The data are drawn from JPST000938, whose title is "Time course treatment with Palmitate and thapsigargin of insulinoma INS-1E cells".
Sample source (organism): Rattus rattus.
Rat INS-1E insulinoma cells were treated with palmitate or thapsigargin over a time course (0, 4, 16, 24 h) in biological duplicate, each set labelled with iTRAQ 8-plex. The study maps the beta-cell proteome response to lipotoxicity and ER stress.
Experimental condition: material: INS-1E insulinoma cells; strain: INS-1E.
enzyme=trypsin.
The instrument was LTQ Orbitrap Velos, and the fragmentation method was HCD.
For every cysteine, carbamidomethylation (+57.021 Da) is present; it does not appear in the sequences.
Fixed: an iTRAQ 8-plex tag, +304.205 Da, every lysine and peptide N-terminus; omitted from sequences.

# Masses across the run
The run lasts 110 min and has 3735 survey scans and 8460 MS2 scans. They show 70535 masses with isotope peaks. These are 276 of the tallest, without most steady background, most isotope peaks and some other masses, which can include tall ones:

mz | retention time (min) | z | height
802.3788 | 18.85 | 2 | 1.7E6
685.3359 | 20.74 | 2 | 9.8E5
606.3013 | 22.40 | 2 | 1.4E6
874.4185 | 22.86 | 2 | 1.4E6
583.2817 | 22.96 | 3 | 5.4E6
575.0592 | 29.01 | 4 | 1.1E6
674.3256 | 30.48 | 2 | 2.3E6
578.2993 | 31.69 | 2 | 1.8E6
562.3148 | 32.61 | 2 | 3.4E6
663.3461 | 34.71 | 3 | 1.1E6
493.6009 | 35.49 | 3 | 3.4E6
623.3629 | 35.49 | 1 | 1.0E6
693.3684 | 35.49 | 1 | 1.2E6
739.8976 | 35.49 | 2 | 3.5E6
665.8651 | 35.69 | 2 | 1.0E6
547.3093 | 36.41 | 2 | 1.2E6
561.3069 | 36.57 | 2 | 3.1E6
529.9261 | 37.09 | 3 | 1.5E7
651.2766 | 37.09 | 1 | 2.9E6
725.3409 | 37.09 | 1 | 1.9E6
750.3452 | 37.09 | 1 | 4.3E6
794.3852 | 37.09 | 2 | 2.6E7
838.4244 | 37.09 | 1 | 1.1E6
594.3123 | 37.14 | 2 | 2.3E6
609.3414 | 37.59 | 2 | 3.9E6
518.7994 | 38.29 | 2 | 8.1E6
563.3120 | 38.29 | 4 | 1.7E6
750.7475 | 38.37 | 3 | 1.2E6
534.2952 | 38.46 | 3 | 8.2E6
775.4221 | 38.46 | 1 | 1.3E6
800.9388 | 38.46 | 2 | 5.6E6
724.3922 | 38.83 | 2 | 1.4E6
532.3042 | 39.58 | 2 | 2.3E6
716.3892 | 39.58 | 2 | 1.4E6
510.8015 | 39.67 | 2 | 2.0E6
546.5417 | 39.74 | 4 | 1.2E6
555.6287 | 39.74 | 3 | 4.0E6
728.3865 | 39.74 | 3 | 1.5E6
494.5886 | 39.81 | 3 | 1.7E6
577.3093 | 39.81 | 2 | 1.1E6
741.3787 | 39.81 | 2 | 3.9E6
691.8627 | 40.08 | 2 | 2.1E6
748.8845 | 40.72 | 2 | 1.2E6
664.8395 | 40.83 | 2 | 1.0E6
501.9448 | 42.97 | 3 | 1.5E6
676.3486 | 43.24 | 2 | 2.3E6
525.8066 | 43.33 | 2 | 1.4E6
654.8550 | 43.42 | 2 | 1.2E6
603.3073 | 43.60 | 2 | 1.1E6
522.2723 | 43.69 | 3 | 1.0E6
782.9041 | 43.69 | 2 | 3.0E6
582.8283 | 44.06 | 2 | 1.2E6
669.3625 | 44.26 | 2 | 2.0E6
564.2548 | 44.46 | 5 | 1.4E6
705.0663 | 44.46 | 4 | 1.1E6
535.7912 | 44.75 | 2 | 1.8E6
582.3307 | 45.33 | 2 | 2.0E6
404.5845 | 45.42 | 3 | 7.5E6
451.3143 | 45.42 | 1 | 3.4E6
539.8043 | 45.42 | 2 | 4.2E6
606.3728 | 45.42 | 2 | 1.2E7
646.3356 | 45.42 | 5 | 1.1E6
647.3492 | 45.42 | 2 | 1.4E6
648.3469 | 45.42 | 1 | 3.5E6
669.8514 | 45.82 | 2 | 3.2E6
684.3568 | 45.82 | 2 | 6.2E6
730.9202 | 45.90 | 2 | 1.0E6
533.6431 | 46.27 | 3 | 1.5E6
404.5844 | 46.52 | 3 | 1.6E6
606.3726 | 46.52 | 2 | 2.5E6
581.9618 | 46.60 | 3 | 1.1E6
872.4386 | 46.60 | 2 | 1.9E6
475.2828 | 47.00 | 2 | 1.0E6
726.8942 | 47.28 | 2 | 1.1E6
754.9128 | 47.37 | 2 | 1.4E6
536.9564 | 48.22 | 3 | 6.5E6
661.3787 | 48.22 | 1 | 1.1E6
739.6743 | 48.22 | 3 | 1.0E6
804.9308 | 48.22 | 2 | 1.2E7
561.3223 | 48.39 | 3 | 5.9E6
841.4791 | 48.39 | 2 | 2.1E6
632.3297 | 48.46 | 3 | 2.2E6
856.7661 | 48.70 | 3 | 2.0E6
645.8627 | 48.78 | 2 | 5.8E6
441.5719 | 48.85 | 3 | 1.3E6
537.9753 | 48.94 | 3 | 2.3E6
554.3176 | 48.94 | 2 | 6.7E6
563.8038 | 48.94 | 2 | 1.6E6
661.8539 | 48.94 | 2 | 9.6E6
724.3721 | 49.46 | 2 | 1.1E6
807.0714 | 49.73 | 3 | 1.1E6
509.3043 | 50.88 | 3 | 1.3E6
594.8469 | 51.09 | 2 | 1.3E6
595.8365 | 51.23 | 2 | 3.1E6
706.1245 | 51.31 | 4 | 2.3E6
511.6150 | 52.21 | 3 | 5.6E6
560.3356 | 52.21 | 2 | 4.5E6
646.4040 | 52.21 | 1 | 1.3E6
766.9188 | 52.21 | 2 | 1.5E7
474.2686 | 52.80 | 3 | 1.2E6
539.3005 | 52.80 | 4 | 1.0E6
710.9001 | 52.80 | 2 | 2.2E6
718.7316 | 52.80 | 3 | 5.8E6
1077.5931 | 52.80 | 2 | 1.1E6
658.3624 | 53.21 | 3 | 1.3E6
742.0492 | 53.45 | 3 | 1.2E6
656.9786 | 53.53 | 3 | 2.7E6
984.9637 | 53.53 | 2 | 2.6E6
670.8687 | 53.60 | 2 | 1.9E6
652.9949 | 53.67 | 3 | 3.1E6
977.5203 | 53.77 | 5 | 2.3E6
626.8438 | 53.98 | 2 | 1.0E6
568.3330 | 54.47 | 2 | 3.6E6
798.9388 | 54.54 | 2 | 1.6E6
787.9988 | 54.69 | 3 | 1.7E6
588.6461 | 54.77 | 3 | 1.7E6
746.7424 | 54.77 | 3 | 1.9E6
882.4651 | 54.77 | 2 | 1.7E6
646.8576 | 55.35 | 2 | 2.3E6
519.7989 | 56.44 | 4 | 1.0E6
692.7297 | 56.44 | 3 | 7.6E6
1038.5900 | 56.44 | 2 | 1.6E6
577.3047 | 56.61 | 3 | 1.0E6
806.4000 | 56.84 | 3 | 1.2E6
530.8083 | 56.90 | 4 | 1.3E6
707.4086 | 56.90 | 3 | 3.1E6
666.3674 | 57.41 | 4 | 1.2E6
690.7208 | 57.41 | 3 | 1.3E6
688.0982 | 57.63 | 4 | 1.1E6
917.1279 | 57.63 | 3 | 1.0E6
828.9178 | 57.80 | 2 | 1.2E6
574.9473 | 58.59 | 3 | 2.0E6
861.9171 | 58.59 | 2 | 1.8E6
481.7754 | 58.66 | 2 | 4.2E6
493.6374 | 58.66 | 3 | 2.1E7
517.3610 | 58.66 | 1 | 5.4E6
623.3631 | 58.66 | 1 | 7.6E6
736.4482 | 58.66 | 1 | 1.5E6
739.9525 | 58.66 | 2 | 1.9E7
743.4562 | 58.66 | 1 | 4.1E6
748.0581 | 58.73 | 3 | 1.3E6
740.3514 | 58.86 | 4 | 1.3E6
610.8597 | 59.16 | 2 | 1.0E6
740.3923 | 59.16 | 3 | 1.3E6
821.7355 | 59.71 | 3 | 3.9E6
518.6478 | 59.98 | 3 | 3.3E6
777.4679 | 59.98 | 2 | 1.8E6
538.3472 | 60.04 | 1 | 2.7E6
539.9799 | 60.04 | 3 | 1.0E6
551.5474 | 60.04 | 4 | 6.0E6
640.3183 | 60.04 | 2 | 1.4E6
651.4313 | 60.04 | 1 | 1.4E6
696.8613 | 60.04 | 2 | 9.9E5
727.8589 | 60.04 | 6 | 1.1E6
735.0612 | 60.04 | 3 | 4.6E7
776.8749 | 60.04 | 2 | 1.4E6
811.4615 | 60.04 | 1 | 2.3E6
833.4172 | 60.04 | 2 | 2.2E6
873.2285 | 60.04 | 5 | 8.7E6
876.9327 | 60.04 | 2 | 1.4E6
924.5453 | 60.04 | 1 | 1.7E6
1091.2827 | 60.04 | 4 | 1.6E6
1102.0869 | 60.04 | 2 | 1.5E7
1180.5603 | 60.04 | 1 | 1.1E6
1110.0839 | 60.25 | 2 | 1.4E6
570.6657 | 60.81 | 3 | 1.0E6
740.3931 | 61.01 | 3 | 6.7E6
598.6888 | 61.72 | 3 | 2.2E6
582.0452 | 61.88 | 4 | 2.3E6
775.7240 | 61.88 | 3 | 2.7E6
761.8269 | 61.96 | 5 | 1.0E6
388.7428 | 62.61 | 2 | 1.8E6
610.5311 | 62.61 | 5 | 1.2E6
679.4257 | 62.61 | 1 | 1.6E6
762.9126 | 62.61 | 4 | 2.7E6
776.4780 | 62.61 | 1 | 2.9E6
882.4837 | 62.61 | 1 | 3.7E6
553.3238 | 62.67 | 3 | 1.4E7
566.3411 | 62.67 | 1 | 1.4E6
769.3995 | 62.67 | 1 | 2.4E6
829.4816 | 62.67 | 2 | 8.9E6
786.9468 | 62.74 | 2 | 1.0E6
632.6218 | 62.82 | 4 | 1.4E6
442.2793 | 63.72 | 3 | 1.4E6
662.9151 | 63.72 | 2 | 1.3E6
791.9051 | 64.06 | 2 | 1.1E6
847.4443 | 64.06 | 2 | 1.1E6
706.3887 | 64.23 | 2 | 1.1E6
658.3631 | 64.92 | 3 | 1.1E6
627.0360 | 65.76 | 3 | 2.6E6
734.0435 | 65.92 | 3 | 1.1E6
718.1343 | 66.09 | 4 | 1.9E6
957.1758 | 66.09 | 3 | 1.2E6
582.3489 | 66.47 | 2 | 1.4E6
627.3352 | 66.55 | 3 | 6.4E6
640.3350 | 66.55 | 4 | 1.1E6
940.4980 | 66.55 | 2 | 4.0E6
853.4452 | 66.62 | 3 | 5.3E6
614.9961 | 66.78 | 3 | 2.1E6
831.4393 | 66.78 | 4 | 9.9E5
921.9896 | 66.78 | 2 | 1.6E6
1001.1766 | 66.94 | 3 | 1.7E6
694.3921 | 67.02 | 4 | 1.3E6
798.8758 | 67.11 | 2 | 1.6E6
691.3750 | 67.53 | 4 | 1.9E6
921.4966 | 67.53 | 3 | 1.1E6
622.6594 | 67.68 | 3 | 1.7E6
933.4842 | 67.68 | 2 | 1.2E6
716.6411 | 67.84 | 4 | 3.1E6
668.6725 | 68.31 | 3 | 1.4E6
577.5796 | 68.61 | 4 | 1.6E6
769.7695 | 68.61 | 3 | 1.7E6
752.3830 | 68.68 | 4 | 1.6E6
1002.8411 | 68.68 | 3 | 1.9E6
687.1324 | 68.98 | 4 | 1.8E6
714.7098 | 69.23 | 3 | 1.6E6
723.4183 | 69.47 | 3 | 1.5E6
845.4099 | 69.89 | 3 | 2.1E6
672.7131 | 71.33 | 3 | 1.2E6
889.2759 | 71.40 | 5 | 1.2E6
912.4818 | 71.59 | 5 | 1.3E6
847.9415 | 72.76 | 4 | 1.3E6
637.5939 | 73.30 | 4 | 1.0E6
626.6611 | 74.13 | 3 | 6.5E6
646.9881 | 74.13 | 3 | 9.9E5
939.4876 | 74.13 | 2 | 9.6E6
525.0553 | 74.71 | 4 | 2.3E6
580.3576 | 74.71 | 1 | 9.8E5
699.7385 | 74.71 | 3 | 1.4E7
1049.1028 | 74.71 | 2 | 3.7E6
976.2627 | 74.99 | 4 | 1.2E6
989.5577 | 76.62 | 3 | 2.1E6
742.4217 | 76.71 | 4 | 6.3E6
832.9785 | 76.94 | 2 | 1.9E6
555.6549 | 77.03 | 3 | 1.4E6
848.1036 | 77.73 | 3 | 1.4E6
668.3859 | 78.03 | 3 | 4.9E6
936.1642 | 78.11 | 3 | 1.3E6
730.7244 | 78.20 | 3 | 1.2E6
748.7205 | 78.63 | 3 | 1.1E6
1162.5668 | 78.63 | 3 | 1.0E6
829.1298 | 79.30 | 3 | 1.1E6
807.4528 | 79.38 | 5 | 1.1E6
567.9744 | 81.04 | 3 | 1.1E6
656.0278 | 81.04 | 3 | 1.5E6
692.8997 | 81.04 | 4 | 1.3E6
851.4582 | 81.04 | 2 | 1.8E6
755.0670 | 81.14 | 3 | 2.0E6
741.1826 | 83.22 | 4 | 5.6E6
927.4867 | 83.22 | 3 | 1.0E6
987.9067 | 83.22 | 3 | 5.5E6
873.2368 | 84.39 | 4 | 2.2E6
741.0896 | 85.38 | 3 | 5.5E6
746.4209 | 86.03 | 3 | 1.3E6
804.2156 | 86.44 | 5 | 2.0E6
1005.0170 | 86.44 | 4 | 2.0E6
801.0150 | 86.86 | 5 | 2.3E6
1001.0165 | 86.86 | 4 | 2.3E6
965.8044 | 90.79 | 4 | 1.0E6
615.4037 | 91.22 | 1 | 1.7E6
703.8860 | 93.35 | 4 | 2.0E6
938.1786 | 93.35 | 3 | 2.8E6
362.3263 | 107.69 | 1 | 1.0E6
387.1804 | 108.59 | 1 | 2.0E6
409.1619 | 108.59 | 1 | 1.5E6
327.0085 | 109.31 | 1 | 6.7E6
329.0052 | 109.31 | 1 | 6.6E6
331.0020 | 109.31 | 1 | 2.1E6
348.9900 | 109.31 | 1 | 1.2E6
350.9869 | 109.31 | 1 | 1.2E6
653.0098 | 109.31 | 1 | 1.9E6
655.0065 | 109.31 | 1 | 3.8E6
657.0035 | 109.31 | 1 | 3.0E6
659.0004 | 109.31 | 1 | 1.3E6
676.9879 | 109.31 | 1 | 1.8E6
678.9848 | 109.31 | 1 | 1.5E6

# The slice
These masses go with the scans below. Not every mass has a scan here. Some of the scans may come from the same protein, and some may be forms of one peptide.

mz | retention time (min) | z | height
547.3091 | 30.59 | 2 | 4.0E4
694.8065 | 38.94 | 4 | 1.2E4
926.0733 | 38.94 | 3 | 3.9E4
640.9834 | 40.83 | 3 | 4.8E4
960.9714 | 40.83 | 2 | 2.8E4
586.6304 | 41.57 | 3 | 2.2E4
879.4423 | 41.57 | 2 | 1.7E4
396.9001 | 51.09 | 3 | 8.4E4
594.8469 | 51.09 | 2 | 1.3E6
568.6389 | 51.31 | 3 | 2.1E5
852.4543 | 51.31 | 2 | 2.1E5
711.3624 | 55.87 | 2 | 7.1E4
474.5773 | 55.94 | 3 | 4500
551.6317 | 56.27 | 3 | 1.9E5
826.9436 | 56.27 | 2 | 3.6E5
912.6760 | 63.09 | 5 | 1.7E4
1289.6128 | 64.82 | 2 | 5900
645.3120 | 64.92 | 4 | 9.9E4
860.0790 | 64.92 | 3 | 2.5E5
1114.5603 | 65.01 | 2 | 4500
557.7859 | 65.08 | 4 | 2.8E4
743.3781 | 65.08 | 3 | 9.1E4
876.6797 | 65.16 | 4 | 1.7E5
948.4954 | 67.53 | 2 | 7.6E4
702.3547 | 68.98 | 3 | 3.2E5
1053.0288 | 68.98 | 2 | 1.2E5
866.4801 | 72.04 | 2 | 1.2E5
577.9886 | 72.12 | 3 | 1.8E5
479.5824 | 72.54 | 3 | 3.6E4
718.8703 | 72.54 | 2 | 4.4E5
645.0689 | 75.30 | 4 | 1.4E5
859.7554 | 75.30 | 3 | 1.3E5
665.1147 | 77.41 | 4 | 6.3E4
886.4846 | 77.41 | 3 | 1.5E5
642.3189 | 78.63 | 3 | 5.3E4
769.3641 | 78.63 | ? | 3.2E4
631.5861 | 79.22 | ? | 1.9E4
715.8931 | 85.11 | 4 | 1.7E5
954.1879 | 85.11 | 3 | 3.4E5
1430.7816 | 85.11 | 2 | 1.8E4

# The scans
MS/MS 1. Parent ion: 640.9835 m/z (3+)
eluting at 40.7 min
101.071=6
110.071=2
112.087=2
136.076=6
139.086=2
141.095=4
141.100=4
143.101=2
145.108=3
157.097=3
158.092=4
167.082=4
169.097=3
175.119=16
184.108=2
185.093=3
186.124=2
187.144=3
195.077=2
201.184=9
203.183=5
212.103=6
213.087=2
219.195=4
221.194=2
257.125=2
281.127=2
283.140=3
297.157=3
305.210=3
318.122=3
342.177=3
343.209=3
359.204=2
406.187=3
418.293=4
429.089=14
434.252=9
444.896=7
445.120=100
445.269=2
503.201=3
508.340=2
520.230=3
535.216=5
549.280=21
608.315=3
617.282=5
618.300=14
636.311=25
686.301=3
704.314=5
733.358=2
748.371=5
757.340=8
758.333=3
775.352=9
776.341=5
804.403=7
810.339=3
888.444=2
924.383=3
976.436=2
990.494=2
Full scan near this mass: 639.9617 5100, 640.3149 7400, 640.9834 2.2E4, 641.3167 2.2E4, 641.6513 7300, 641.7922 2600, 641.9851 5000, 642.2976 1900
Suggested sequence: EDSPAQTLASPNACR
Match probability: 99%
Fragment annotation: imm. Q 101.071, imm. R-NH3 112.087, y1-NH3 158.092, y1 175.119, internal-PNA 283.140, internal-PAQ 297.157, tag ion 305.210, y2-NH3 318.122, y3 406.187, b1 434.252, y4-NH3 503.201, y4 520.230, b2 549.280, a3 608.315, y5 617.282, b3-H2O 618.300, b3 636.311, y6-H2O 686.301, y6 704.314, y7-H2O 757.340, y7-NH3 758.333, y7 775.352, b5 804.403, y8 888.444

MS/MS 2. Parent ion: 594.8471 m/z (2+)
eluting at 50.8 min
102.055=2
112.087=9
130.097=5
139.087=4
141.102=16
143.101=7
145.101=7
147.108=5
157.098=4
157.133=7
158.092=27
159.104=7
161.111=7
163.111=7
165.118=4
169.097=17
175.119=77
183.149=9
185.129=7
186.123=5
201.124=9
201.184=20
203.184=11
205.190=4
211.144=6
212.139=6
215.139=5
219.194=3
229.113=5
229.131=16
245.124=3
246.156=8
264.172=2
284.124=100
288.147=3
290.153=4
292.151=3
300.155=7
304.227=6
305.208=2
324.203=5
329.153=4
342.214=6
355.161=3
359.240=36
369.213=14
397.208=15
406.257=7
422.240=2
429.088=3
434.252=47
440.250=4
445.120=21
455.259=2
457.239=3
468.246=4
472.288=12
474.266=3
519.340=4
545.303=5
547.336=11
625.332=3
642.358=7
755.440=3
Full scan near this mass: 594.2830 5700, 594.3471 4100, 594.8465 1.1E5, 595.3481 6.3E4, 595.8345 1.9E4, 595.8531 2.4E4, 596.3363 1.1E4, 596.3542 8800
Suggested sequence: ELPADLAR
Match probability: 99%
Fragment annotation: imm. E 102.055, imm. R-NH3 112.087, internal-PA-CO 141.102, internal-LA-CO 157.133, y1-NH3 158.092, internal-PA 169.097, y1 175.119, internal-LP-CO 183.149, internal-LA 185.129, internal-LP 211.144, y2-NH3 229.131, y2 246.156, internal-PAD 284.124, internal-ADL 300.155, tag ion 305.208, y3-NH3 342.214, y3 359.240, internal-LPAD 397.208, a1 406.257, b1 434.252, y4-NH3 457.239, internal-PADLA 468.246, y4 474.266, a2 519.340, y5 545.303, b2 547.336, y6-NH3 625.332, y6 642.358, y7 755.440

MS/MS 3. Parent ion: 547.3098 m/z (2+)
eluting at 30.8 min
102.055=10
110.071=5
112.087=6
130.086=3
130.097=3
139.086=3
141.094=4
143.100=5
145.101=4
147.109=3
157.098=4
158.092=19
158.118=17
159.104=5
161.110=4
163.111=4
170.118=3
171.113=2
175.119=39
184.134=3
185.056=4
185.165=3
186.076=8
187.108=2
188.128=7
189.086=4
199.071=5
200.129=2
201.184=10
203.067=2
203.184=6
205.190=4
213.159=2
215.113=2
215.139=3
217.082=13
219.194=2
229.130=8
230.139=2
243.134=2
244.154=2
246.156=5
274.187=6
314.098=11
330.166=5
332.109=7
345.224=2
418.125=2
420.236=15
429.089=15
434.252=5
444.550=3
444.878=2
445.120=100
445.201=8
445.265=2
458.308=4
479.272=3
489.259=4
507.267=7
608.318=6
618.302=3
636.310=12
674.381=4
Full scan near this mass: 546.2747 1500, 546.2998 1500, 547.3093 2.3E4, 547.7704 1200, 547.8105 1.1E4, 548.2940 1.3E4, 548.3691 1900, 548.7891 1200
Suggested sequence: DSELVAR
Match probability: 99%
Fragment annotation: imm. E 102.055, imm. R-NH3 112.087, y1-NH3 158.092, y1 175.119, y2-NH3 229.130, y2 246.156, internal-SEL 330.166, y3 345.224, b1 420.236, y4 458.308, a2 479.272, b2-H2O 489.259, b2 507.267, a3 608.318, b3-H2O 618.302, b3 636.310, y6 674.381

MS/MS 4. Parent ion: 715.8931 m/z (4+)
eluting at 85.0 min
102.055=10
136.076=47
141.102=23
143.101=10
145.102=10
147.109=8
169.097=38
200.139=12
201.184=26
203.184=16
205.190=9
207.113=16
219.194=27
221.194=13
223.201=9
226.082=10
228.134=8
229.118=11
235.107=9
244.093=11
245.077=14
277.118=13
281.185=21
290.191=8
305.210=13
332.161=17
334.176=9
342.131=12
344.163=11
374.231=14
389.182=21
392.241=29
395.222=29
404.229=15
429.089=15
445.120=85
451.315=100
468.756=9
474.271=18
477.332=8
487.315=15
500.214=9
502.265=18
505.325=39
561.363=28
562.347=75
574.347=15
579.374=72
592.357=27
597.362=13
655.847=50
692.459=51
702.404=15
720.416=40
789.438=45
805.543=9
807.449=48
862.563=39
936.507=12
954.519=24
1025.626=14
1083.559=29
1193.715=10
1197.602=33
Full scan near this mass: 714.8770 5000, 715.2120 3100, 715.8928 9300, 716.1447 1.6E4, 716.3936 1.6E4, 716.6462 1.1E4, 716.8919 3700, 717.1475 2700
Suggested sequence: SLSQSFENLLDEPAYGLIQK
Match probability: 99%
Fragment annotation: imm. E 102.055, imm. Y 136.076, internal-PA-CO 141.102, internal-PA 169.097, internal-NL-CO 200.139, internal-SF-CO 207.113, internal-EN-H2O 226.082, internal-NL 228.134, internal-LD 229.118, internal-SF 235.107, internal-EN 244.093, internal-DE 245.077, internal-FE 277.118, y2++ 290.191, tag ion 305.210, internal-PAY 332.161, internal-YGL 334.176, internal-DEP 342.131, internal-PAYG 389.182, b1 392.241, y1 451.315, a2 477.332, b2-H2O 487.315, internal-PAYGL 502.265, b2 505.325, y2-H2O 561.363, y2-NH3 562.347, b3-H2O 574.347, y2 579.374, b3 592.357, y8++ 597.362, y3 692.459, b4-H2O 702.404, b4 720.416, b5-H2O 789.438, y4 805.543, b5 807.449, y5 862.563, b6-H2O 936.507, b6 954.519, y6 1025.626, b7 1083.559, y8 1193.715, b8 1197.602

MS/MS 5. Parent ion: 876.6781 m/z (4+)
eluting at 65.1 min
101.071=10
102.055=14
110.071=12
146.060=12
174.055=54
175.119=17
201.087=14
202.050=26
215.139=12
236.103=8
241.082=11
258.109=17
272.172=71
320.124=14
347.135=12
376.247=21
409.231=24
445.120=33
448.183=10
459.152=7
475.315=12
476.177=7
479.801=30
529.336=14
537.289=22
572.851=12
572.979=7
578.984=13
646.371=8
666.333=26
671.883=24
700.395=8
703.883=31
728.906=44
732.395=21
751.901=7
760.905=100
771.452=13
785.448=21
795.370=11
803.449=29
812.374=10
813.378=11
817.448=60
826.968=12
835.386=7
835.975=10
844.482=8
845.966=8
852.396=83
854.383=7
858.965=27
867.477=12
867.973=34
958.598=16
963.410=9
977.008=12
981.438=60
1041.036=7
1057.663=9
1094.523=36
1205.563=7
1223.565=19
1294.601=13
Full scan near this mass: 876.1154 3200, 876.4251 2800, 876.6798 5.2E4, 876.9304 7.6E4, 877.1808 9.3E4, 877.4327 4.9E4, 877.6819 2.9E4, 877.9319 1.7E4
Suggested sequence: AVIRVDVSM[+15.9949]DGGLTW[+31.9898]QEAELEGEEQHPR
Match probability: 90%
Fragment annotation: imm. Q 101.071, imm. E 102.055, imm. H 110.071, y1 175.119, internal-EA 201.087, internal-LT 215.139, internal-QE 258.109, y2 272.172, internal-TW[+31.9898] 320.124, internal-W[+31.9898]Q 347.135, b1 376.247, y3 409.231, internal-TW[+31.9898]Q 448.183, b2 475.315, internal-W[+31.9898]QE 476.177, b6++ 479.801, b7++ 529.336, y4 537.289, b8++ 572.851, b9++ 646.371, y5 666.333, b10++ 703.883, b11++ 732.395, b12-H2O++ 751.901, b12++ 760.905, y6 795.370, b13++ 817.448, y7 852.396, b14-H2O++ 858.965, b14++ 867.973, b6 958.598, b15++ 977.008, y8 981.438, b16++ 1041.036, b7 1057.663, y9 1094.523, y10 1223.565, y11 1294.601

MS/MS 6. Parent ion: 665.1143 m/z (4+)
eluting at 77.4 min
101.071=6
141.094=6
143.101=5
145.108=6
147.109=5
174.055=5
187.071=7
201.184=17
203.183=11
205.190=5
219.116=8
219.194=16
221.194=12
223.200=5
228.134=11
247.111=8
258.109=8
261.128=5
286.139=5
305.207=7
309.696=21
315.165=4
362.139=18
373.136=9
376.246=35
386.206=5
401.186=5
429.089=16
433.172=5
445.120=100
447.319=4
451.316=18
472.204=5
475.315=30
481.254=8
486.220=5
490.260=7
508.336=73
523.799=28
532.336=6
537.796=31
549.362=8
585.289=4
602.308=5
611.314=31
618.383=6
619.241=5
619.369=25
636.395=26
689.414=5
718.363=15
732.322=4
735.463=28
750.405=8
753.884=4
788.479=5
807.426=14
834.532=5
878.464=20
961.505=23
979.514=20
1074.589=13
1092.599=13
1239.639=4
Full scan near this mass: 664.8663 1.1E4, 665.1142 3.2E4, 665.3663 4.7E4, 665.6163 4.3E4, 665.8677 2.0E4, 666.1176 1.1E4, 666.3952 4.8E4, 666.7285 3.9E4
Suggested sequence: AVGW[+31.9898]GATIM[+15.9949]VDAADLVVQGK
Match probability: 90%
Fragment annotation: imm. Q 101.071, internal-DA 187.071, internal-M[+15.9949]V-CO 219.116, internal-VQ 228.134, internal-M[+15.9949]V 247.111, internal-DAA 258.109, internal-IM[+15.9949] 261.128, internal-VDA 286.139, tag ion 305.207, internal-M[+15.9949]VD 362.139, internal-DAAD 373.136, b1 376.246, internal-M[+15.9949]VDA 433.172, a2 447.319, y1 451.316, b2 475.315, y2 508.336, b3 532.336, y3-H2O 618.383, y3-NH3 619.369, y3 636.395, y4 735.463, b4 750.405, b5 807.426, y5 834.532, b6 878.464, b7-H2O 961.505, b7 979.514, b8-H2O 1074.589, b8 1092.599, b9 1239.639

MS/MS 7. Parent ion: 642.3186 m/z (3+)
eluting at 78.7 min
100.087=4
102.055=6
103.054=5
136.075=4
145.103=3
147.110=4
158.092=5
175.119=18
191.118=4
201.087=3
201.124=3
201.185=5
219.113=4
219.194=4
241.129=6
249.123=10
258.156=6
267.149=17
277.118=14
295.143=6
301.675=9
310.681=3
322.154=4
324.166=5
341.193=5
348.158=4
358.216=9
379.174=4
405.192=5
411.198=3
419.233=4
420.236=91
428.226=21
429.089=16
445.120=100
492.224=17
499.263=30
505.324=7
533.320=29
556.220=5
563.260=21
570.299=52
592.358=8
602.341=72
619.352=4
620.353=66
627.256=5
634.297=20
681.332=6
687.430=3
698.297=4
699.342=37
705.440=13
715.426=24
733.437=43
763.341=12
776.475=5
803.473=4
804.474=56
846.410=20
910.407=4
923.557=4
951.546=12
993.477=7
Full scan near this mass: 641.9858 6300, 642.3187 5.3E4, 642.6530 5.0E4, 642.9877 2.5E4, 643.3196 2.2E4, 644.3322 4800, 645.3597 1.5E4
Suggested sequence: DISLAFFEAASM[+15.9949]M[+15.9949]R
Match probability: 99%
Fragment annotation: imm. E 102.055, y1-NH3 158.092, y1 175.119, internal-AF-CO 191.118, internal-EA 201.087, internal-IS 201.124, internal-AF 219.113, internal-FE-CO 249.123, y2-CH4SO 258.156, internal-FF-CO 267.149, internal-FE 277.118, internal-FF 295.143, y2 322.154, internal-FEA 348.158, y3-CH4SO 405.192, internal-SLAF 419.233, b1 420.236, y4-CH4SO 492.224, a2 505.324, b2 533.320, y4 556.220, y5-CH4SO 563.260, a3 592.358, b3-H2O 602.341, b3 620.353, y5 627.256, y6-CH4SO 634.297, y6 698.297, a4 705.440, b4-H2O 715.426, b4 733.437, y7-CH4SO 763.341, a5 776.475, b5 804.474, y8-CH4SO 910.407, a6 923.557, b6 951.546

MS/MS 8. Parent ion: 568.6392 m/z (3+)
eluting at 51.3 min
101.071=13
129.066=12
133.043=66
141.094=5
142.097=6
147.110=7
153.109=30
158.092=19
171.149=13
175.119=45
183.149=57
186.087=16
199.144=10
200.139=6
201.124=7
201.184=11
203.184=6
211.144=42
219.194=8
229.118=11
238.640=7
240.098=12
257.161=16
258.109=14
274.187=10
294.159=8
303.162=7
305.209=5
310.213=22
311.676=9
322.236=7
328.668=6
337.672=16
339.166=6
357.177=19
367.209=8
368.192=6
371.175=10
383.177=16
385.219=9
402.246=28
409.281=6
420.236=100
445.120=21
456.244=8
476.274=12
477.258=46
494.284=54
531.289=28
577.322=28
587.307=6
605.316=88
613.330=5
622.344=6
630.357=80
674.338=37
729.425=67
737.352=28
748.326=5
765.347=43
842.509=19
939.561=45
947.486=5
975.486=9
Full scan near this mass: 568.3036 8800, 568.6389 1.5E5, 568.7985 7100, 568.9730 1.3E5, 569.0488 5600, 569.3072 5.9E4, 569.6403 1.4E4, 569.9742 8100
Suggested sequence: DGQCPLVVEQVR
Match probability: 99%
Fragment annotation: imm. Q 101.071, imm. C(cam) 133.043, y1-NH3 158.092, internal-VV-CO 171.149, y1 175.119, internal-PL-CO 183.149, internal-GQ 186.087, internal-VV 199.144, internal-VE-CO 201.124, internal-PL 211.144, internal-VE 229.118, internal-EQ-H2O 240.098, y2-NH3 257.161, internal-EQ 258.109, y2 274.187, tag ion 305.209, internal-PLV 310.213, internal-VEQ-H2O 339.166, internal-VEQ 357.177, internal-CPL 371.175, y3-NH3 385.219, y3 402.246, internal-PLVV 409.281, b1 420.236, internal-VVEQ 456.244, b2 477.258, y4 531.289, a3 577.322, b3-H2O 587.307, b3 605.316, y5-NH3 613.330, y5 630.357, y6 729.425, a4 737.352, b4-NH3 748.326, b4 765.347, y7 842.509, y8 939.561, a6 947.486, b6 975.486

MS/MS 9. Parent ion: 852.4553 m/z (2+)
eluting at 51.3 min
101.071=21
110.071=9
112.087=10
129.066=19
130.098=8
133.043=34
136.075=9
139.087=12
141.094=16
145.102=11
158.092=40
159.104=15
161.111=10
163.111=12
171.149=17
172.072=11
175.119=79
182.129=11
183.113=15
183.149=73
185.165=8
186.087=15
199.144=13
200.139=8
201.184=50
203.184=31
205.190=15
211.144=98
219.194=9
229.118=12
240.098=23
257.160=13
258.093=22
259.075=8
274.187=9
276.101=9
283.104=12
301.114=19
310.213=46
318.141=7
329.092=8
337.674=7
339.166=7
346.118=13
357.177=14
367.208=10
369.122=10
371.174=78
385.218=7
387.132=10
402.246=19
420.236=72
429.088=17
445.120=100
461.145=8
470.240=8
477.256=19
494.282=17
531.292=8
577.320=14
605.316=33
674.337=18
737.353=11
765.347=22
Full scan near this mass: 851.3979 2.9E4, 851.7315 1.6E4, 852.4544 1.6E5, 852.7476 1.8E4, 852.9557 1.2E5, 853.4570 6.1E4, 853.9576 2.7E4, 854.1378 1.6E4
Same neutral mass as scan 8, in a different charge state and at about the same time. The peaks in common include scan 8's b1, b2, b3, b4, y1, y2, y3 and y4.
Suggested sequence: DGQCPLVVEQVR
Match probability: 99%
Fragment annotation: imm. Q 101.071, imm. R-NH3 112.087, imm. C(cam) 133.043, y1-NH3 158.092, y1 175.119, y2-NH3 257.160, y2 274.187, internal-PLV 310.213, internal-VEQ-H2O 339.166, internal-GQC 346.118, internal-VEQ 357.177, internal-CPL 371.174, y3-NH3 385.218, y3 402.246, b1 420.236, internal-CPLV 470.240, b2 477.256, y4 531.292, a3 577.320, b3 605.316, a4 737.353, b4 765.347

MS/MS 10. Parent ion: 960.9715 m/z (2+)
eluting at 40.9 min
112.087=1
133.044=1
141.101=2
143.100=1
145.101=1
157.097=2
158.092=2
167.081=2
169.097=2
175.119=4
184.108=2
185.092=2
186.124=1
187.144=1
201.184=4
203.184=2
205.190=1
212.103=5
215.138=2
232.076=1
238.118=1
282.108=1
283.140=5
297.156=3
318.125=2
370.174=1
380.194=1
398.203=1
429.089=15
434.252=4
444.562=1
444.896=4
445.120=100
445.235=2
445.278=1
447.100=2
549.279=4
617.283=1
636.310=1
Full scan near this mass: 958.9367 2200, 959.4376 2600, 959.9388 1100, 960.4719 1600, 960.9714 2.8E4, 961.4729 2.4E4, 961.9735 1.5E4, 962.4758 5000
Same neutral mass as scan 1, in a different charge state and at about the same time. The peaks in common include scan 1's b1, b2, b3, y1 and y5.
Suggested sequence: EDSPAQTLASPNACR
Match probability: 90%
Fragment annotation: imm. R-NH3 112.087, imm. C(cam) 133.044, y1-NH3 158.092, y1 175.119, y2-NH3 318.125, b1 434.252, b2 549.279, y5 617.283, b3 636.310

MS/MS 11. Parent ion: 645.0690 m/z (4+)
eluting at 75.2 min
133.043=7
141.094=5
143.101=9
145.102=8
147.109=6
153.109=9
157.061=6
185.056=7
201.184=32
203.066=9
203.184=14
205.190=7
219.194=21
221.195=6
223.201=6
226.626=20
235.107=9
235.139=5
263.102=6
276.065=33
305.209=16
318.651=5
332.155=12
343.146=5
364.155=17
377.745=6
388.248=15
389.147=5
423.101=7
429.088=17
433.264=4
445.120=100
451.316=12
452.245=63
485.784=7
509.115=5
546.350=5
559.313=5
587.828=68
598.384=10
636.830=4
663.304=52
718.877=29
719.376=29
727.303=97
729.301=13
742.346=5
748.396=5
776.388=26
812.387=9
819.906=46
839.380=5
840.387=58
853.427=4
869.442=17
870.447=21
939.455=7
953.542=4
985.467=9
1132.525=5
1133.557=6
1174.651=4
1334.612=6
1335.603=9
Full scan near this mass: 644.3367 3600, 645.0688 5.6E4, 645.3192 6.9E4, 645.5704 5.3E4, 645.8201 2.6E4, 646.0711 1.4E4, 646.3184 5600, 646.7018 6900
Suggested sequence: M[+15.9949]CDLVSDFDGFSERFK
Match probability: 99%
Fragment annotation: imm. C(cam) 133.043, internal-SD-H2O 185.056, internal-SD 203.066, internal-FS 235.107, internal-DF 263.102, internal-CD 276.065, tag ion 305.209, internal-FSE 364.155, y3++ 377.745, internal-CDL 389.147, y4-H2O++ 433.264, y1 451.316, b1 452.245, y5++ 485.784, y6++ 559.313, y7++ 587.828, y2 598.384, y8-NH3++ 636.830, b3-CH4SO 663.304, y9++ 718.877, y9++ M+1 719.376, b3 727.303, y10++ 776.388, a4 812.387, y11++ 819.906, b4 840.387, y12++ 869.442, b5 939.455, y5-NH3 953.542, y7 1174.651

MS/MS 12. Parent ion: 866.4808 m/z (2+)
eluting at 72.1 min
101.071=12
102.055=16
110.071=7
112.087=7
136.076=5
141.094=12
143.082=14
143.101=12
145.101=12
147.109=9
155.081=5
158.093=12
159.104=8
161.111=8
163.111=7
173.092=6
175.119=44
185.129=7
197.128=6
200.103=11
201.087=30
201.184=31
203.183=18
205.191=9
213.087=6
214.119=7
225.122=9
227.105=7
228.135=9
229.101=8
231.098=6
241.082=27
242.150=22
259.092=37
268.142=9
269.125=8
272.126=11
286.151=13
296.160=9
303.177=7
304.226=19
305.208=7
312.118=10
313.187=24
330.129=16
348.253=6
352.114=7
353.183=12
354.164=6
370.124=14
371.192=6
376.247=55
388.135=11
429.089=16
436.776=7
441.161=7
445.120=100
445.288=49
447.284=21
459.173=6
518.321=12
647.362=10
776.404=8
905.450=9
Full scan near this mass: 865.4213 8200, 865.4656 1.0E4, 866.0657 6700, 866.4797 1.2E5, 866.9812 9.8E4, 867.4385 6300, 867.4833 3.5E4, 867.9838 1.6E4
Suggested sequence: AAAEEELQALVQR
Match probability: 99%
Fragment annotation: imm. Q 101.071, imm. E 102.055, imm. R-NH3 112.087, y1-NH3 158.093, y1 175.119, internal-AAE 272.126, y2-NH3 286.151, y2 303.177, tag ion 305.208, internal-AEE-H2O 312.118, internal-LQA 313.187, internal-AEE 330.129, a1 348.253, internal-ELQ-H2O 353.183, internal-EEE-H2O 370.124, internal-ELQ 371.192, b1 376.247, internal-EEE 388.135, b2 447.284, internal-AEEE 459.173, b3 518.321, b4 647.362, b5 776.404, b6 905.450

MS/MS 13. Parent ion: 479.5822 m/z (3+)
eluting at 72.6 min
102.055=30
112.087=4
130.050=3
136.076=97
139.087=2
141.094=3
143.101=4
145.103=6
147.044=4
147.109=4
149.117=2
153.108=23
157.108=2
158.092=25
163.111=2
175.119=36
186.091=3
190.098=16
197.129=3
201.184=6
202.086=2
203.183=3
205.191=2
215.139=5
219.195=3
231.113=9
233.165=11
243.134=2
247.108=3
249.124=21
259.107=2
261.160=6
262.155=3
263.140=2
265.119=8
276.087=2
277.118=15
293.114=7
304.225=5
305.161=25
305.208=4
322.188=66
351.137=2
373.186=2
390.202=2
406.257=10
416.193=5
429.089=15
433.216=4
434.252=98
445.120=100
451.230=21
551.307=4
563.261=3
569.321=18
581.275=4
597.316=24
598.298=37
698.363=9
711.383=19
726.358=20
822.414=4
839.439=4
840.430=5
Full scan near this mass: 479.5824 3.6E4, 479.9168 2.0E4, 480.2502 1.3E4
Suggested sequence: EYELFEFR
Match probability: 99%
Fragment annotation: imm. E 102.055, imm. R-NH3 112.087, imm. Y 136.076, y1-H2O 157.108, y1-NH3 158.092, y1 175.119, internal-EL-CO 215.139, internal-LF-CO 233.165, internal-EL 243.134, internal-FE-CO 249.124, internal-FE-H2O 259.107, internal-LF 261.160, internal-YE-CO 265.119, internal-FE 277.118, internal-YE 293.114, y2-NH3 305.161, tag ion 305.208, y2 322.188, internal-ELF 390.202, a1 406.257, y3-H2O 433.216, b1 434.252, y3 451.230, a2 569.321, y4-NH3 581.275, b2 597.316, y4 598.298, a3 698.363, y5 711.383, b3 726.358, y6-H2O 822.414, b4 839.439, y6 840.430

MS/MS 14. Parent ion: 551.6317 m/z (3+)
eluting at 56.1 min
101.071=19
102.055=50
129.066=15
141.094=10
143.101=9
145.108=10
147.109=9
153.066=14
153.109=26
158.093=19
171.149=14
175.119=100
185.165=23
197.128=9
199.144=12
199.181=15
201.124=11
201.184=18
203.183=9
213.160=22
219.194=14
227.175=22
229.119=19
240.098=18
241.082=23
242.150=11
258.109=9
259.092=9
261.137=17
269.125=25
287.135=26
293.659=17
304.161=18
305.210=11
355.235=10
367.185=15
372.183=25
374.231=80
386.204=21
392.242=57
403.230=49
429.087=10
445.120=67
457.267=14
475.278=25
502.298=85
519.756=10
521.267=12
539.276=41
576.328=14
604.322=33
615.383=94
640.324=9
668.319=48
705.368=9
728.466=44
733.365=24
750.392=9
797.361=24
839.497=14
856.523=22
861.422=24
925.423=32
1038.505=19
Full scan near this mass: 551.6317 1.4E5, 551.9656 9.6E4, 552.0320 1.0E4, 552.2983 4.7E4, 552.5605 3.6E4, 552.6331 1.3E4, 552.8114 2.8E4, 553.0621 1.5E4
Suggested sequence: SM[+15.9949]EEQLLVVER
Match probability: 99%
Fragment annotation: imm. Q 101.071, imm. E 102.055, y1-NH3 158.093, internal-VV-CO 171.149, y1 175.119, internal-LV-CO 185.165, internal-VV 199.144, internal-LL-CO 199.181, internal-VE-CO 201.124, internal-LV 213.160, internal-LL 227.175, internal-VE 229.119, internal-EQ-H2O 240.098, internal-EE-H2O 241.082, internal-QL 242.150, internal-EQ 258.109, internal-EE 259.092, y2-NH3 287.135, y2 304.161, tag ion 305.210, internal-QLL 355.235, y3-NH3 386.204, b1 392.242, y3 403.230, b2-CH4SO 475.278, y4 502.298, b2-H2O 521.267, b2 539.276, b3-CH4SO 604.322, y5 615.383, a3 640.324, b3 668.319, y6 728.466, b4-CH4SO 733.365, b4 797.361, y7-NH3 839.497, y7 856.523, b5-CH4SO 861.422, b5 925.423, b6 1038.505

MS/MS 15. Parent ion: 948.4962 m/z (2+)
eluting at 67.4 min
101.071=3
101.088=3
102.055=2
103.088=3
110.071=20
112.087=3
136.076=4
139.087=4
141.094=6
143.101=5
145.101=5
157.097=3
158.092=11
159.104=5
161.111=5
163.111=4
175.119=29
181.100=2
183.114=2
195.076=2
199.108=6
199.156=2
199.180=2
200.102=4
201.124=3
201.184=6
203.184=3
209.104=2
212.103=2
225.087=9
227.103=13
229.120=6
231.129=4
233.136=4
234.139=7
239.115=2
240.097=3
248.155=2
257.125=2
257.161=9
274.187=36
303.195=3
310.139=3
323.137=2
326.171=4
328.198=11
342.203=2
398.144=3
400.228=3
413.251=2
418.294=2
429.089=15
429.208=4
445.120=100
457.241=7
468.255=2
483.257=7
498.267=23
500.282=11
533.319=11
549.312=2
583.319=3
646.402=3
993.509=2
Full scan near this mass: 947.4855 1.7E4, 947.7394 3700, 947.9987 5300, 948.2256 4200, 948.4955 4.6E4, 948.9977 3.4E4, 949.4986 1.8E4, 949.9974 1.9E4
Suggested sequence: not identified

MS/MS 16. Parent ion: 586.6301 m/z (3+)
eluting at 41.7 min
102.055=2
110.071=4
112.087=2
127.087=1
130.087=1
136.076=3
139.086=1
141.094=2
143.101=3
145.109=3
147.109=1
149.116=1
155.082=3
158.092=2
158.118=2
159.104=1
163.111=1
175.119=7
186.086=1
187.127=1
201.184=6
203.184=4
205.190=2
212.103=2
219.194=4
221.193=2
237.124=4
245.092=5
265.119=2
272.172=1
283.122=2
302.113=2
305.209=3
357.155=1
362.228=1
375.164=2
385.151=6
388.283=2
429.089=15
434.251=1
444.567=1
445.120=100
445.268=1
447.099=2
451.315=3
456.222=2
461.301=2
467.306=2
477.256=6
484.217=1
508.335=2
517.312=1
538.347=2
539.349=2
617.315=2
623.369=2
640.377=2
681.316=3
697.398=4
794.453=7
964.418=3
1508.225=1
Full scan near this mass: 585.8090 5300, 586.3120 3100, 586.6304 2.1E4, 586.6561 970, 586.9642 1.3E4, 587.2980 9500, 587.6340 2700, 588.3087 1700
Suggested sequence: GDM[+15.9949]GPGEPGGPLTPR
Match probability: 90%
Fragment annotation: imm. E 102.055, imm. R-NH3 112.087, y1-NH3 158.092, y1 175.119, y2 272.172, tag ion 305.209, b1 362.228, b2 477.256, b4-CH4SO 617.315, y6 640.377, b4 681.316, y7 697.398, y8 794.453, b7 964.418

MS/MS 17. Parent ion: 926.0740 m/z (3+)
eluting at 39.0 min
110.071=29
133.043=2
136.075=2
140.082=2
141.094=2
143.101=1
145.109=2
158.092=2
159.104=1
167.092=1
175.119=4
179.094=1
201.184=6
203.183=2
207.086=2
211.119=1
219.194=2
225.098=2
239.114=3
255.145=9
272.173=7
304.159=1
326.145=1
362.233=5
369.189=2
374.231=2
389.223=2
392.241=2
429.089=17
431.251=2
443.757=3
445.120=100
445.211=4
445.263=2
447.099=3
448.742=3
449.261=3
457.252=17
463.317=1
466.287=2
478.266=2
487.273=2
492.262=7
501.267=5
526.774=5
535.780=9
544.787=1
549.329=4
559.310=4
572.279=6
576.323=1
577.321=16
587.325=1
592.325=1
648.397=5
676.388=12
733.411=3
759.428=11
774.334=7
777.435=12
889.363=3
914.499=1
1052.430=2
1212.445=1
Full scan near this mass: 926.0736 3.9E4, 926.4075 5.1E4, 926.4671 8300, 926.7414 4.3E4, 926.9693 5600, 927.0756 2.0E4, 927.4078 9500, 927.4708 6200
Suggested sequence: GSQVTHSSLEM[+15.9949]SCYDSDDANPR
Match probability: 99%
Fragment annotation: imm. H 110.071, imm. C(cam) 133.043, imm. Y 136.075, y1-NH3 158.092, y1 175.119, internal-HS-H2O 207.086, internal-TH-CO 211.119, internal-HS 225.098, internal-TH 239.114, y2-NH3 255.145, y2 272.173, internal-THS 326.145, b1 362.233, y3-NH3 369.189, b2-H2O 431.251, b6-H2O++ 448.742, b2 449.261, y4 457.252, b7-H2O++ 492.262, b7++ 501.267, b8-H2O++ 535.780, b8++ 544.787, a3 549.329, b3-H2O 559.310, y5 572.279, b3 577.321, b9-H2O++ 592.325, a4 648.397, b4 676.388, b5-H2O 759.428, y7 774.334, b5 777.435, y8 889.363, b6 914.499, y9 1052.430, y10 1212.445

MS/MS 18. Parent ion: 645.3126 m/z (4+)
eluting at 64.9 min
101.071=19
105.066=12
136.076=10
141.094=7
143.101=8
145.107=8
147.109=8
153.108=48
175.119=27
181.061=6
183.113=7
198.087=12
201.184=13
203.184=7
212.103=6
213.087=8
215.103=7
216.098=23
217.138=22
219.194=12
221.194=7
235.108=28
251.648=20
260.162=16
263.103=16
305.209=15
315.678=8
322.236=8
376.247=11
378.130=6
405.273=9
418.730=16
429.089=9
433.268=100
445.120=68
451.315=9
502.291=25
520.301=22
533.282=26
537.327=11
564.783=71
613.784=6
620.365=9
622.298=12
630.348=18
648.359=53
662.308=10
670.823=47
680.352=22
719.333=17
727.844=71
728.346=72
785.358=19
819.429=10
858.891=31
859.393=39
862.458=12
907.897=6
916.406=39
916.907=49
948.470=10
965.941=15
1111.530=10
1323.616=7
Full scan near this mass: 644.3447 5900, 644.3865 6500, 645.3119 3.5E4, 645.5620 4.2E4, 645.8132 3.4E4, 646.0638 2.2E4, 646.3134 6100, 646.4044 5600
Suggested sequence: QSQVDFDNPDYERFPNFR
Match probability: 99%
Fragment annotation: imm. Q 101.071, imm. Y 136.076, y1 175.119, internal-SQ-H2O 198.087, internal-NP 212.103, internal-PD 213.087, internal-VD 215.103, internal-SQ 216.098, internal-DF-CO 235.108, internal-DF 263.103, tag ion 305.209, internal-DFD 378.130, a1 405.273, y6++ 418.730, b1 433.268, b2-H2O 502.291, b2 520.301, y4 533.282, y8++ 564.783, y9-NH3++ 613.784, a3 620.365, y9++ 622.298, b3-H2O 630.348, b3 648.359, y10-NH3++ 662.308, y10++ 670.823, y5 680.352, y11-NH3++ 719.333, y11++ 727.844, y11++ M+1 728.346, y12++ 785.358, y6-NH3 819.429, y13++ 858.891, y13++ M+1 859.393, b5 862.458, y14-NH3++ 907.897, y14++ 916.406, y14++ M+1 916.907, y7-NH3 948.470, y15++ 965.941, y8-NH3 1111.530, y10-NH3 1323.616

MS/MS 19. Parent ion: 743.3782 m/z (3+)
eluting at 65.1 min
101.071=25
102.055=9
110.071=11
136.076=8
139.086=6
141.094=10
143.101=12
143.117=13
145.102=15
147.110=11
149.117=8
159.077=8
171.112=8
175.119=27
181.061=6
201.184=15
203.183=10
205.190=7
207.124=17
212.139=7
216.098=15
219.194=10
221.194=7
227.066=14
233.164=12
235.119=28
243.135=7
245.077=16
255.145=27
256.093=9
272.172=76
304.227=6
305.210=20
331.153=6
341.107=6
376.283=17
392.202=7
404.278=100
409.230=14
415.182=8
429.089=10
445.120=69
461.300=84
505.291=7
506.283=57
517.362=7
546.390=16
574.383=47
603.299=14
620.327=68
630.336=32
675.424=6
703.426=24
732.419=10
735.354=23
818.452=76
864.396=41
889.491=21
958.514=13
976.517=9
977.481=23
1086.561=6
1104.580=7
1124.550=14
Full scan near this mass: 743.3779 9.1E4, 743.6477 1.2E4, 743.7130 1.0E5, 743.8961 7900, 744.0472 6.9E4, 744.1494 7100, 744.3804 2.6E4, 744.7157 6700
Suggested sequence: VGIEDASQFIEDNPHPR
Match probability: 99%
Fragment annotation: imm. Q 101.071, imm. E 102.055, imm. H 110.071, internal-GI-CO 143.117, internal-AS 159.077, internal-GI 171.112, y1 175.119, internal-PH-CO 207.124, internal-SQ 216.098, internal-ED-H2O 227.066, internal-PH 235.119, internal-IE 243.135, internal-ED 245.077, y2-NH3 255.145, y2 272.172, tag ion 305.210, a1 376.283, y3-NH3 392.202, b1 404.278, y3 409.230, internal-GIED 415.182, b2 461.300, y4 506.283, a3 546.390, b3 574.383, y5-NH3 603.299, y5 620.327, a4 675.424, b4 703.426, y6 735.354, b5 818.452, y7 864.396, b6 889.491, b7-H2O 958.514, b7 976.517, y8 977.481, b8-H2O 1086.561, b8 1104.580, y9 1124.550

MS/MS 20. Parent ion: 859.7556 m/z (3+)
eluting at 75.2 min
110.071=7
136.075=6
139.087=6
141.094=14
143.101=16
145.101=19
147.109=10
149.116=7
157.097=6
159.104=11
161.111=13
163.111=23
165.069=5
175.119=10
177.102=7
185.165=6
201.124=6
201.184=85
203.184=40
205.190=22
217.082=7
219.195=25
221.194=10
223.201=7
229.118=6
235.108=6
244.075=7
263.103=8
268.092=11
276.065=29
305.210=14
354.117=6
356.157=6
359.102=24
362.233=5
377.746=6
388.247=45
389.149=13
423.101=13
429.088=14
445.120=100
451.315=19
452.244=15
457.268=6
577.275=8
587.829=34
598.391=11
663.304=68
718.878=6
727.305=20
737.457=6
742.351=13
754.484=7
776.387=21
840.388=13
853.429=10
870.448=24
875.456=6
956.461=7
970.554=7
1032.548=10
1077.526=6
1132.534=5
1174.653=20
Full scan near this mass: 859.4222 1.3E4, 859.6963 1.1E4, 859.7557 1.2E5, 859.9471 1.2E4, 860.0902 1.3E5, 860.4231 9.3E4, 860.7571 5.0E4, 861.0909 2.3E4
The same neutral mass as scan 11, at another charge and at about the same time. Shared peaks include scan 11's b4, y1, y2, y3++, y7, y7++, y9++ and y10++.
Suggested sequence: M[+15.9949]CDLVSDFDGFSERFK
Match probability: 99%
Fragment annotation: tag ion 305.210, y3++ 377.746, y1 451.315, b1 452.244, y7++ 587.829, y2 598.391, b3-CH4SO 663.304, y9++ 718.878, b3 727.305, y3-NH3 737.457, y3 754.484, y10++ 776.387, b4 840.388, b5-CH4SO 875.456, y5 970.554, b7-CH4SO 1077.526, y7 1174.653

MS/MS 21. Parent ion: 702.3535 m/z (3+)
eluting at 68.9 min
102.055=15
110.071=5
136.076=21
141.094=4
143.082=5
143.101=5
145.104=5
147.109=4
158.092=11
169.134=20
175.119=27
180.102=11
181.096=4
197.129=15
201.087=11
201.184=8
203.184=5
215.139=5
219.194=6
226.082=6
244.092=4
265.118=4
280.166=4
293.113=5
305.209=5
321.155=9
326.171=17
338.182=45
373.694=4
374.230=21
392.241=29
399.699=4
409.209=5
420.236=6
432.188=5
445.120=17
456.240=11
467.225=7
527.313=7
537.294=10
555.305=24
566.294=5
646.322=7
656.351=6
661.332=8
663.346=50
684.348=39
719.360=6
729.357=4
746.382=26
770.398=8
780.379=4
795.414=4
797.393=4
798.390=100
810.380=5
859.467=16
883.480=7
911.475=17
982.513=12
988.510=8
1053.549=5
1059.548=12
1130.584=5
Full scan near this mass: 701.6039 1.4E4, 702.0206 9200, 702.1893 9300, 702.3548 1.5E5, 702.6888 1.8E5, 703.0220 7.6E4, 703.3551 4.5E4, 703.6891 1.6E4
Suggested sequence: SYENLAAEIM[+15.9949]PVEYR
Match probability: 99%
Fragment annotation: imm. E 102.055, imm. Y 136.076, internal-AA 143.082, y1-NH3 158.092, internal-PV-CO 169.134, y1 175.119, internal-PV 197.129, internal-AE 201.087, internal-EN-H2O 226.082, internal-EN 244.092, internal-YE-CO 265.118, internal-YE 293.113, tag ion 305.209, y2-NH3 321.155, internal-PVE 326.171, y2 338.182, b1 392.241, y3 467.225, a2 527.313, b2-H2O 537.294, b2 555.305, y4 566.294, y5-NH3 646.322, a3 656.351, y5 663.346, b3 684.348, y6-CH4SO 746.382, a4 770.398, b4-H2O 780.379, b4 798.390, y6 810.380, y7-CH4SO 859.467, a5 883.480, b5 911.475, b6 982.513, y8-CH4SO 988.510, b7 1053.549, y9-CH4SO 1059.548, y10-CH4SO 1130.584

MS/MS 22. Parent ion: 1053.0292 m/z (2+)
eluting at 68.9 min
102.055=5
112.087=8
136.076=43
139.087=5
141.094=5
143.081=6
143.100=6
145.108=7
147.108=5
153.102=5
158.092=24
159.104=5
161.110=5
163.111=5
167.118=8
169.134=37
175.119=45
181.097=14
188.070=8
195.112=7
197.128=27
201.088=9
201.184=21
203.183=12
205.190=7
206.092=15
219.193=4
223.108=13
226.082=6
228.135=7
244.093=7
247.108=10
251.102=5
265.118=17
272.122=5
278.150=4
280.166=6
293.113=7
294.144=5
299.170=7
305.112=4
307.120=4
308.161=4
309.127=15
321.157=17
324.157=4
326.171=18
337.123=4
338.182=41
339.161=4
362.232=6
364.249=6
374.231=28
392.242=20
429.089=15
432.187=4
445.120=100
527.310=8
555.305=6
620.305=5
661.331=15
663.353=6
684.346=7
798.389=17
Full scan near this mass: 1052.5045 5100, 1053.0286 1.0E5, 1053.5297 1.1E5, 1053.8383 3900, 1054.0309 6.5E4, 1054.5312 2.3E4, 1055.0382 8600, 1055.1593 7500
The same neutral mass as scan 21, in a different charge state and at about the same time. Recurring here: scan 21's b1, b2, b3, b4, y1, y2 and y5.
Suggested sequence: SYENLAAEIM[+15.9949]PVEYR
Match probability: 99%
Fragment annotation: imm. E 102.055, imm. R-NH3 112.087, imm. Y 136.076, y1-NH3 158.092, y1 175.119, internal-AAE 272.122, internal-NLA 299.170, internal-PVE-H2O 308.161, y2-NH3 321.157, internal-PVE 326.171, y2 338.182, a1 364.249, b1 392.242, a2 527.310, b2 555.305, y5 663.353, b3 684.346, b4 798.389

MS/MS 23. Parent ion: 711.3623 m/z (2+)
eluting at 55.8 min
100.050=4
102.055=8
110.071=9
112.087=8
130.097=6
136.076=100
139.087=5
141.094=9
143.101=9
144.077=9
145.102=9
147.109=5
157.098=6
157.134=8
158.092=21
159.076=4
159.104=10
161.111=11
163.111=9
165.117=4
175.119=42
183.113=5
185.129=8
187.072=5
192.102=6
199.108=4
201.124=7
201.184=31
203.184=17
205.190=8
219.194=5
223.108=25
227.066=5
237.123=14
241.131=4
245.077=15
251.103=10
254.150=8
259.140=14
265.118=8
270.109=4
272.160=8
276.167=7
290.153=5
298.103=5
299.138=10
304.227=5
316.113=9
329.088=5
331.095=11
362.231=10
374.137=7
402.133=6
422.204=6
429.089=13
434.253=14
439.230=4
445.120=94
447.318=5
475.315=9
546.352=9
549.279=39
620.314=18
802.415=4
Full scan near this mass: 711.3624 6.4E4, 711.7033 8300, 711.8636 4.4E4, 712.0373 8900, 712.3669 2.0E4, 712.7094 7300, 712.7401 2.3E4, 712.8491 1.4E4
Suggested sequence: EDAISYYTR
Match probability: 99%
Fragment annotation: imm. E 102.055, imm. R-NH3 112.087, imm. Y 136.076, y1-NH3 158.092, y1 175.119, internal-AIS-H2O 254.150, y2-NH3 259.140, internal-AIS 272.160, y2 276.167, y3-NH3 422.204, b1 434.253, y3 439.230, b2 549.279, b3 620.314, y6 802.415

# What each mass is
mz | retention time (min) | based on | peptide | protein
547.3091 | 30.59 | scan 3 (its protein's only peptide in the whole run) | DSELVAR | Sgpp2 (rests on one peptide)
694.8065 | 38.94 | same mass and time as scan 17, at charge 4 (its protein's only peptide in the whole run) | GSQVTHSSLEM[+15.9949]SCYDSDDANPR | Nav1 (rests on one peptide)
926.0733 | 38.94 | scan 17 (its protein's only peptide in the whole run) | GSQVTHSSLEM[+15.9949]SCYDSDDANPR | Nav1 (rests on one peptide)
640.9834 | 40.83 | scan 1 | EDSPAQTLASPNACR | Tbc1d15
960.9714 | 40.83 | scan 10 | EDSPAQTLASPNACR | Tbc1d15
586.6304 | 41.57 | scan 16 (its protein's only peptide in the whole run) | GDM[+15.9949]GPGEPGGPLTPR | Erf (rests on one peptide)
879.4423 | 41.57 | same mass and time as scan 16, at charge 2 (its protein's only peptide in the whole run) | GDM[+15.9949]GPGEPGGPLTPR | Erf (rests on one peptide)
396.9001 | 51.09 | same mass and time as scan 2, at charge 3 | ELPADLAR | Lrrc47
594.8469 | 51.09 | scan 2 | ELPADLAR | Lrrc47
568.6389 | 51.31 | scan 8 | DGQCPLVVEQVR | Lrrc47
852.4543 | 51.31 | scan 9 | DGQCPLVVEQVR | Lrrc47
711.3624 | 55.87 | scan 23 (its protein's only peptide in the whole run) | EDAISYYTR | Tmem63a (rests on one peptide)
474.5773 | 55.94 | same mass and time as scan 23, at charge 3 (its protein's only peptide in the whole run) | EDAISYYTR | Tmem63a (rests on one peptide)
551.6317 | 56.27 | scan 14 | SM[+15.9949]EEQLLVVER | Nop14
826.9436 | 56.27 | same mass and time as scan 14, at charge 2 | SM[+15.9949]EEQLLVVER | Nop14
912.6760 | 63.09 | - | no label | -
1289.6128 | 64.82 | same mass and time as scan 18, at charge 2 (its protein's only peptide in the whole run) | QSQVDFDNPDYERFPNFR | Hif1an (rests on one peptide)
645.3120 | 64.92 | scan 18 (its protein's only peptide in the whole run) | QSQVDFDNPDYERFPNFR | Hif1an (rests on one peptide)
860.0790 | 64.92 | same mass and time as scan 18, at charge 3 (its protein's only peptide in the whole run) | QSQVDFDNPDYERFPNFR | Hif1an (rests on one peptide)
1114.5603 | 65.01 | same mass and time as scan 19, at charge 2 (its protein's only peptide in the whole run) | VGIEDASQFIEDNPHPR | Wdr35 (rests on one peptide)
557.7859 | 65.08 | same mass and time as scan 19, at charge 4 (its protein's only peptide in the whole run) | VGIEDASQFIEDNPHPR | Wdr35 (rests on one peptide)
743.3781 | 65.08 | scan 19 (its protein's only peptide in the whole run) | VGIEDASQFIEDNPHPR | Wdr35 (rests on one peptide)
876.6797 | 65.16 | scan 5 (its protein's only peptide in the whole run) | AVIRVDVSM[+15.9949]DGGLTW[+31.9898]QEAELEGEEQHPR | Suox (rests on one peptide)
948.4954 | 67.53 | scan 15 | no label | -
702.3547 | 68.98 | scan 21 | SYENLAAEIM[+15.9949]PVEYR | Hook1
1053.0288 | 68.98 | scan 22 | SYENLAAEIM[+15.9949]PVEYR | Hook1
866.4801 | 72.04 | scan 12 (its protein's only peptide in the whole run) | AAAEEELQALVQR | Golgb1 (rests on one peptide)
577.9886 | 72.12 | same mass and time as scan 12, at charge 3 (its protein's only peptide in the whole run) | AAAEEELQALVQR | Golgb1 (rests on one peptide)
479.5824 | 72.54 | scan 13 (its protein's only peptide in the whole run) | EYELFEFR | Vps45 (rests on one peptide)
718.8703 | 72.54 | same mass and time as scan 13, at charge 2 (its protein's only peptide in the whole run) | EYELFEFR | Vps45 (rests on one peptide)
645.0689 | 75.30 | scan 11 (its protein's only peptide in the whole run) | M[+15.9949]CDLVSDFDGFSERFK | Adss2 (rests on one peptide)
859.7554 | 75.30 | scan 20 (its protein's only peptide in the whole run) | M[+15.9949]CDLVSDFDGFSERFK | Adss2 (rests on one peptide)
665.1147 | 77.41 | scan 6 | AVGW[+31.9898]GATIM[+15.9949]VDAADLVVQGK | Hip1
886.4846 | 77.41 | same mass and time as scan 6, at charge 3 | AVGW[+31.9898]GATIM[+15.9949]VDAADLVVQGK | Hip1
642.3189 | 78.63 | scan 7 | DISLAFFEAASM[+15.9949]M[+15.9949]R | Jak1
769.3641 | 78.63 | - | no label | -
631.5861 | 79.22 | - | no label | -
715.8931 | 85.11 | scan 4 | SLSQSFENLLDEPAYGLIQK | Tbc1d15
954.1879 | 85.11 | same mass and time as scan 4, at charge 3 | SLSQSFENLLDEPAYGLIQK | Tbc1d15
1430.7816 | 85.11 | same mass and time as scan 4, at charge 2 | SLSQSFENLLDEPAYGLIQK | Tbc1d15

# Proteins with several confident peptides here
- Scans 1, 4 and 10: 2 peptides of TBC1 domain family member 15 (Tbc1d15, A6IGK4, Rattus norvegicus). These scans cover residues 201-220 and 653-667 of its 671 residues.
- Scans 2, 8 and 9: 2 peptides of Leucine rich repeat containing 47 (Lrrc47, F1LT49, Rattus norvegicus). These scans cover residues 165-172 and 561-572 of its 601 residues.